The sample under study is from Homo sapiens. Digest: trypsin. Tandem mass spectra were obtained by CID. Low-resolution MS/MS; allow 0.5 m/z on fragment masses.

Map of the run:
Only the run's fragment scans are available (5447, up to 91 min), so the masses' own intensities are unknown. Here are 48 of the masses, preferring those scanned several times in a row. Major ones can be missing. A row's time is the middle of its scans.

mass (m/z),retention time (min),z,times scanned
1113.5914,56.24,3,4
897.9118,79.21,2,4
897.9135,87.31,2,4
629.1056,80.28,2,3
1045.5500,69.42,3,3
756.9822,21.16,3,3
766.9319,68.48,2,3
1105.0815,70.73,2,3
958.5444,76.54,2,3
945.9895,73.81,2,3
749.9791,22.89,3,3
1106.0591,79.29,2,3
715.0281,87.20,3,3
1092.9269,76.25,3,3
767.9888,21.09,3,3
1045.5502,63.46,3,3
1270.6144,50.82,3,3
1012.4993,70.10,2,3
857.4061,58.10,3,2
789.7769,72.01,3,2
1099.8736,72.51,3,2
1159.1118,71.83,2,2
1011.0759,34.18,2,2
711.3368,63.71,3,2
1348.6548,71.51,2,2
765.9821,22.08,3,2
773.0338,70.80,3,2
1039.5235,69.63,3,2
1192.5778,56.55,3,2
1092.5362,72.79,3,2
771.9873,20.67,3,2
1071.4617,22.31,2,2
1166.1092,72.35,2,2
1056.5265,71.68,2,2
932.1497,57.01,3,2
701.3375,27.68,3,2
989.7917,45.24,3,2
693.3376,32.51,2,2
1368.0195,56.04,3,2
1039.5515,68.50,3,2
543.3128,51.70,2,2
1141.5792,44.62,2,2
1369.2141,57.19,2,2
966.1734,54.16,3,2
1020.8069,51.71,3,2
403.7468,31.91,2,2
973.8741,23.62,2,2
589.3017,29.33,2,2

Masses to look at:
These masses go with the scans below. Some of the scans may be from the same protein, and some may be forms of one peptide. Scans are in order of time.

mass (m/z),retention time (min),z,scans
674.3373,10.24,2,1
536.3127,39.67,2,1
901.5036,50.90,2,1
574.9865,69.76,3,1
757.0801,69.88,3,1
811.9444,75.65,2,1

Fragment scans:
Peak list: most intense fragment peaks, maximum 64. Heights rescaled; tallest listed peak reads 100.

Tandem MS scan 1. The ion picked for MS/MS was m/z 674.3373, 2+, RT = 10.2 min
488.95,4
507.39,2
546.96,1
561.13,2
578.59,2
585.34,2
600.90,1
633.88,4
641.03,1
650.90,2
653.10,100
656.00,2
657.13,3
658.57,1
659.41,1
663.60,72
Sequence: unidentified

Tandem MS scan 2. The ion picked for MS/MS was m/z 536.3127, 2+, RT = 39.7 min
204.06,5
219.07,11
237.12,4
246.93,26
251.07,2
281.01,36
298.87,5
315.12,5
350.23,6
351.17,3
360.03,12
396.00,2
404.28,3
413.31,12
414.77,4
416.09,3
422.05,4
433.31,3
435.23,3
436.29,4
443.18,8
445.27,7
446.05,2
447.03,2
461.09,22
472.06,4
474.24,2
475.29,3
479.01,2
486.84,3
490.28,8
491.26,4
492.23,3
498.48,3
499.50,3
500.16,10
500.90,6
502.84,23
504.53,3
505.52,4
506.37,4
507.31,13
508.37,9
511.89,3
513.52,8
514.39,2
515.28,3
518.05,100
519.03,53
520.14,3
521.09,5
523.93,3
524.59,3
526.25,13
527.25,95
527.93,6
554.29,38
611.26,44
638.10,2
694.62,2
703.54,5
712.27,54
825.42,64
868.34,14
Sequence: VFLTGPPGVGK
Probability correct: 0.99
Protein: Cancer-related nucleoside-triphosphatase (NTPCR, Q9BSD7)
Identified fragments:
204.06,y2
219.07,a2
246.93,b2
360.03,y4 or b3
413.31,y9++
443.18,b4-H2O
461.09,b4
500.16,b5-H2O
518.05,b5
527.25,p-H2O++
554.29,y6
611.26,y7
712.27,y8
825.42,y9
868.34,b9

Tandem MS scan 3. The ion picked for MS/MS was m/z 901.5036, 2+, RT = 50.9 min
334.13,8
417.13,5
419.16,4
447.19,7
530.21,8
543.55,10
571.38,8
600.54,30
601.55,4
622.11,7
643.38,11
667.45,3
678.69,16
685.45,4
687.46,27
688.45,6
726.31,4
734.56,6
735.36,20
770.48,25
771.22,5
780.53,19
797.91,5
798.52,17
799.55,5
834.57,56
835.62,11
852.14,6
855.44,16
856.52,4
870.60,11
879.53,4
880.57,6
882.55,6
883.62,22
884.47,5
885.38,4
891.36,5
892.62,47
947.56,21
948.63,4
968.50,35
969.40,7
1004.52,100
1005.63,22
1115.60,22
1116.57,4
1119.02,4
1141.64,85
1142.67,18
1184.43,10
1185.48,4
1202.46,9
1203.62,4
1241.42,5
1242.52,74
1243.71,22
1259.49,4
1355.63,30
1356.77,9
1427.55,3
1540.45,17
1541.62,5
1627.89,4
Sequence: VYAILTHGIFSGPAISR
Probability correct: 0.99
Protein: Ribose-phosphate pyrophosphokinase 1 (PRPS1, P60891) (or a close relative)
Identified fragments:
334.13,b3
419.16,a4
447.19,b4
543.55,y5
571.38,y11++
600.54,y6
601.55,y6 isotope
622.11,y12++
643.38,b6-H2O
678.69,y13++ or b13++
687.46,y7
688.45,y7 isotope
735.36,y14++
770.48,a7 or y15++
780.53,b7-H2O
798.52,b7
799.55,b7 isotope
834.57,y8
835.62,y8 isotope
852.14,y16++
855.44,b8
856.52,b8 isotope
892.62,p-H2O++
947.56,y9
948.63,y9 isotope
968.50,b9
969.40,b9 isotope
1004.52,y10
1005.63,y10 isotope
1115.60,b10
1116.57,b10 isotope
1141.64,y11
1142.67,y11 isotope
1184.43,b11-H2O
1185.48,b11-H2O isotope
1202.46,b11
1203.62,b11 isotope
1242.52,y12
1243.71,y12 isotope
1259.49,b12
1355.63,y13
1627.89,b16

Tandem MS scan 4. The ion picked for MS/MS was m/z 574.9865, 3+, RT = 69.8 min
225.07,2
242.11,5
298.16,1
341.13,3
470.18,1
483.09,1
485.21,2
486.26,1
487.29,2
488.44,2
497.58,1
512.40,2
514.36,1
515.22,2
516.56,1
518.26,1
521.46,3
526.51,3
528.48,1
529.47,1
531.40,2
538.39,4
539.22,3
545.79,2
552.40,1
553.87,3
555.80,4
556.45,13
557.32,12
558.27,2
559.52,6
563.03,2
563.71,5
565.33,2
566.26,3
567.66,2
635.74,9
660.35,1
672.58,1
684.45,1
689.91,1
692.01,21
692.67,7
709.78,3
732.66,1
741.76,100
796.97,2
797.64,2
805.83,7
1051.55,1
Sequence: IQVIDISM(ox)ILAEAIR and a sodium ion in place of a proton (+21.982 Da), position not fixed by the fragments
Probability correct: 0.90
Protein: Ribose-phosphate pyrophosphokinase 1 (PRPS1, P60891) (or a close relative)
Identified fragments:
242.11,b2
526.51,b9++
635.74,y11++
692.01,y12++
741.76,y13++

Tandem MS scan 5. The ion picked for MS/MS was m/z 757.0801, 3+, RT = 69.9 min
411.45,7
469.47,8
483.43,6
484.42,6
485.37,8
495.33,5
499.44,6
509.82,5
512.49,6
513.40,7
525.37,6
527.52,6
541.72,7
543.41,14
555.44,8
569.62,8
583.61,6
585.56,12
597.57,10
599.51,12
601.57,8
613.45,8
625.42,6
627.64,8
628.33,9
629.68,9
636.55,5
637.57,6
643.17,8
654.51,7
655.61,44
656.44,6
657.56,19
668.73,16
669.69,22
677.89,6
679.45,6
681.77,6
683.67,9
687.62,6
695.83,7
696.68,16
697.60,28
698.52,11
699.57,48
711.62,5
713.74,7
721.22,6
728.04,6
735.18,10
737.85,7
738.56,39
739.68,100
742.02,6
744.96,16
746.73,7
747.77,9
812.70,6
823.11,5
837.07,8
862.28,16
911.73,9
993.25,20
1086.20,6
Sequence: VGQYVVDLTSFEQLALPVLR + a sodium ion in place of a proton (+21.982 Da) (site open)
Probability correct: 0.40
Protein: Cancer-related nucleoside-triphosphatase (NTPCR, Q9BSD7), if the peptide is right
Identified fragments:
597.57,y5
687.62,y12++
744.96,b13++
862.28,y15++
911.73,y16++
993.25,y17++

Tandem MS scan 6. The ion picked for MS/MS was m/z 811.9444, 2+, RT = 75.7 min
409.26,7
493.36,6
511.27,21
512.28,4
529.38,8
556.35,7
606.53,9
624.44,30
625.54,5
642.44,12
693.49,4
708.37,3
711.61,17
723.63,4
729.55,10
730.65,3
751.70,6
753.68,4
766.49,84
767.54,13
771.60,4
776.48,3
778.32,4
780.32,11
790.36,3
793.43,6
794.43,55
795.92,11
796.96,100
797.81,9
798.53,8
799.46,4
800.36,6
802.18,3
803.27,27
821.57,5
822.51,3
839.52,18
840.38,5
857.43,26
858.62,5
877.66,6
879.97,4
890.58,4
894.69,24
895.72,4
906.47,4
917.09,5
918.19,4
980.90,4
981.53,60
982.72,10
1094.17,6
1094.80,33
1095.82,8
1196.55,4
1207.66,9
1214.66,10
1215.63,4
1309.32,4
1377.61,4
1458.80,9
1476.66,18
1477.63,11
Sequence: GSGLTILSQPLM(ox)YVK
Probability correct: 0.98
Protein: Mitochondrial carrier homolog 2 (MTCH2, Q9Y6C9)
Identified fragments:
409.26,y3
511.27,b6-H2O
512.28,b6-H2O isotope
529.38,b6
556.35,y4
624.44,b7-H2O
625.54,b7-H2O isotope
642.44,b7
711.61,y12++ or b8-H2O
729.55,b8
730.65,b8 isotope
766.49,y6
767.54,y6 isotope
803.27,p-H2O++
839.52,b9-H2O
857.43,b9
858.62,b9 isotope
894.69,y7
895.72,y7 isotope
981.53,y8
982.72,y8 isotope
1094.80,y9
1095.82,y9 isotope
1196.55,b12-H2O
1207.66,y10
1214.66,b12
1215.63,b12 isotope
1377.61,b13
1458.80,b14-H2O
1476.66,b14
1477.63,b14 isotope

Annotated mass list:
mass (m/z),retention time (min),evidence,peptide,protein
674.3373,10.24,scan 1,unknown,-
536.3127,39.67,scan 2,VFLTGPPGVGK,NTPCR
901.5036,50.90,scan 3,VYAILTHGIFSGPAISR,PRPS1 (or a close relative)
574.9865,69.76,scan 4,IQVIDISM(ox)ILAEAIR + a sodium ion in place of a proton (+21.982 Da) (site open),PRPS1 (or a close relative)
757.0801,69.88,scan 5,"VGQYVVDLTSFEQLALPVLR plus a sodium ion in place of a proton (+21.982 Da), site not determined (only a guess)","NTPCR, if the peptide is right"
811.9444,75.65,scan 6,GSGLTILSQPLM(ox)YVK,MTCH2

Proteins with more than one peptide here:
- Scans 3 and 4: 2 peptides of Ribose-phosphate pyrophosphokinase 1 (PRPS1, P60891). These scans cover residues 244-260 and 287-301 of its 318 residues. Each could also come from a close relative.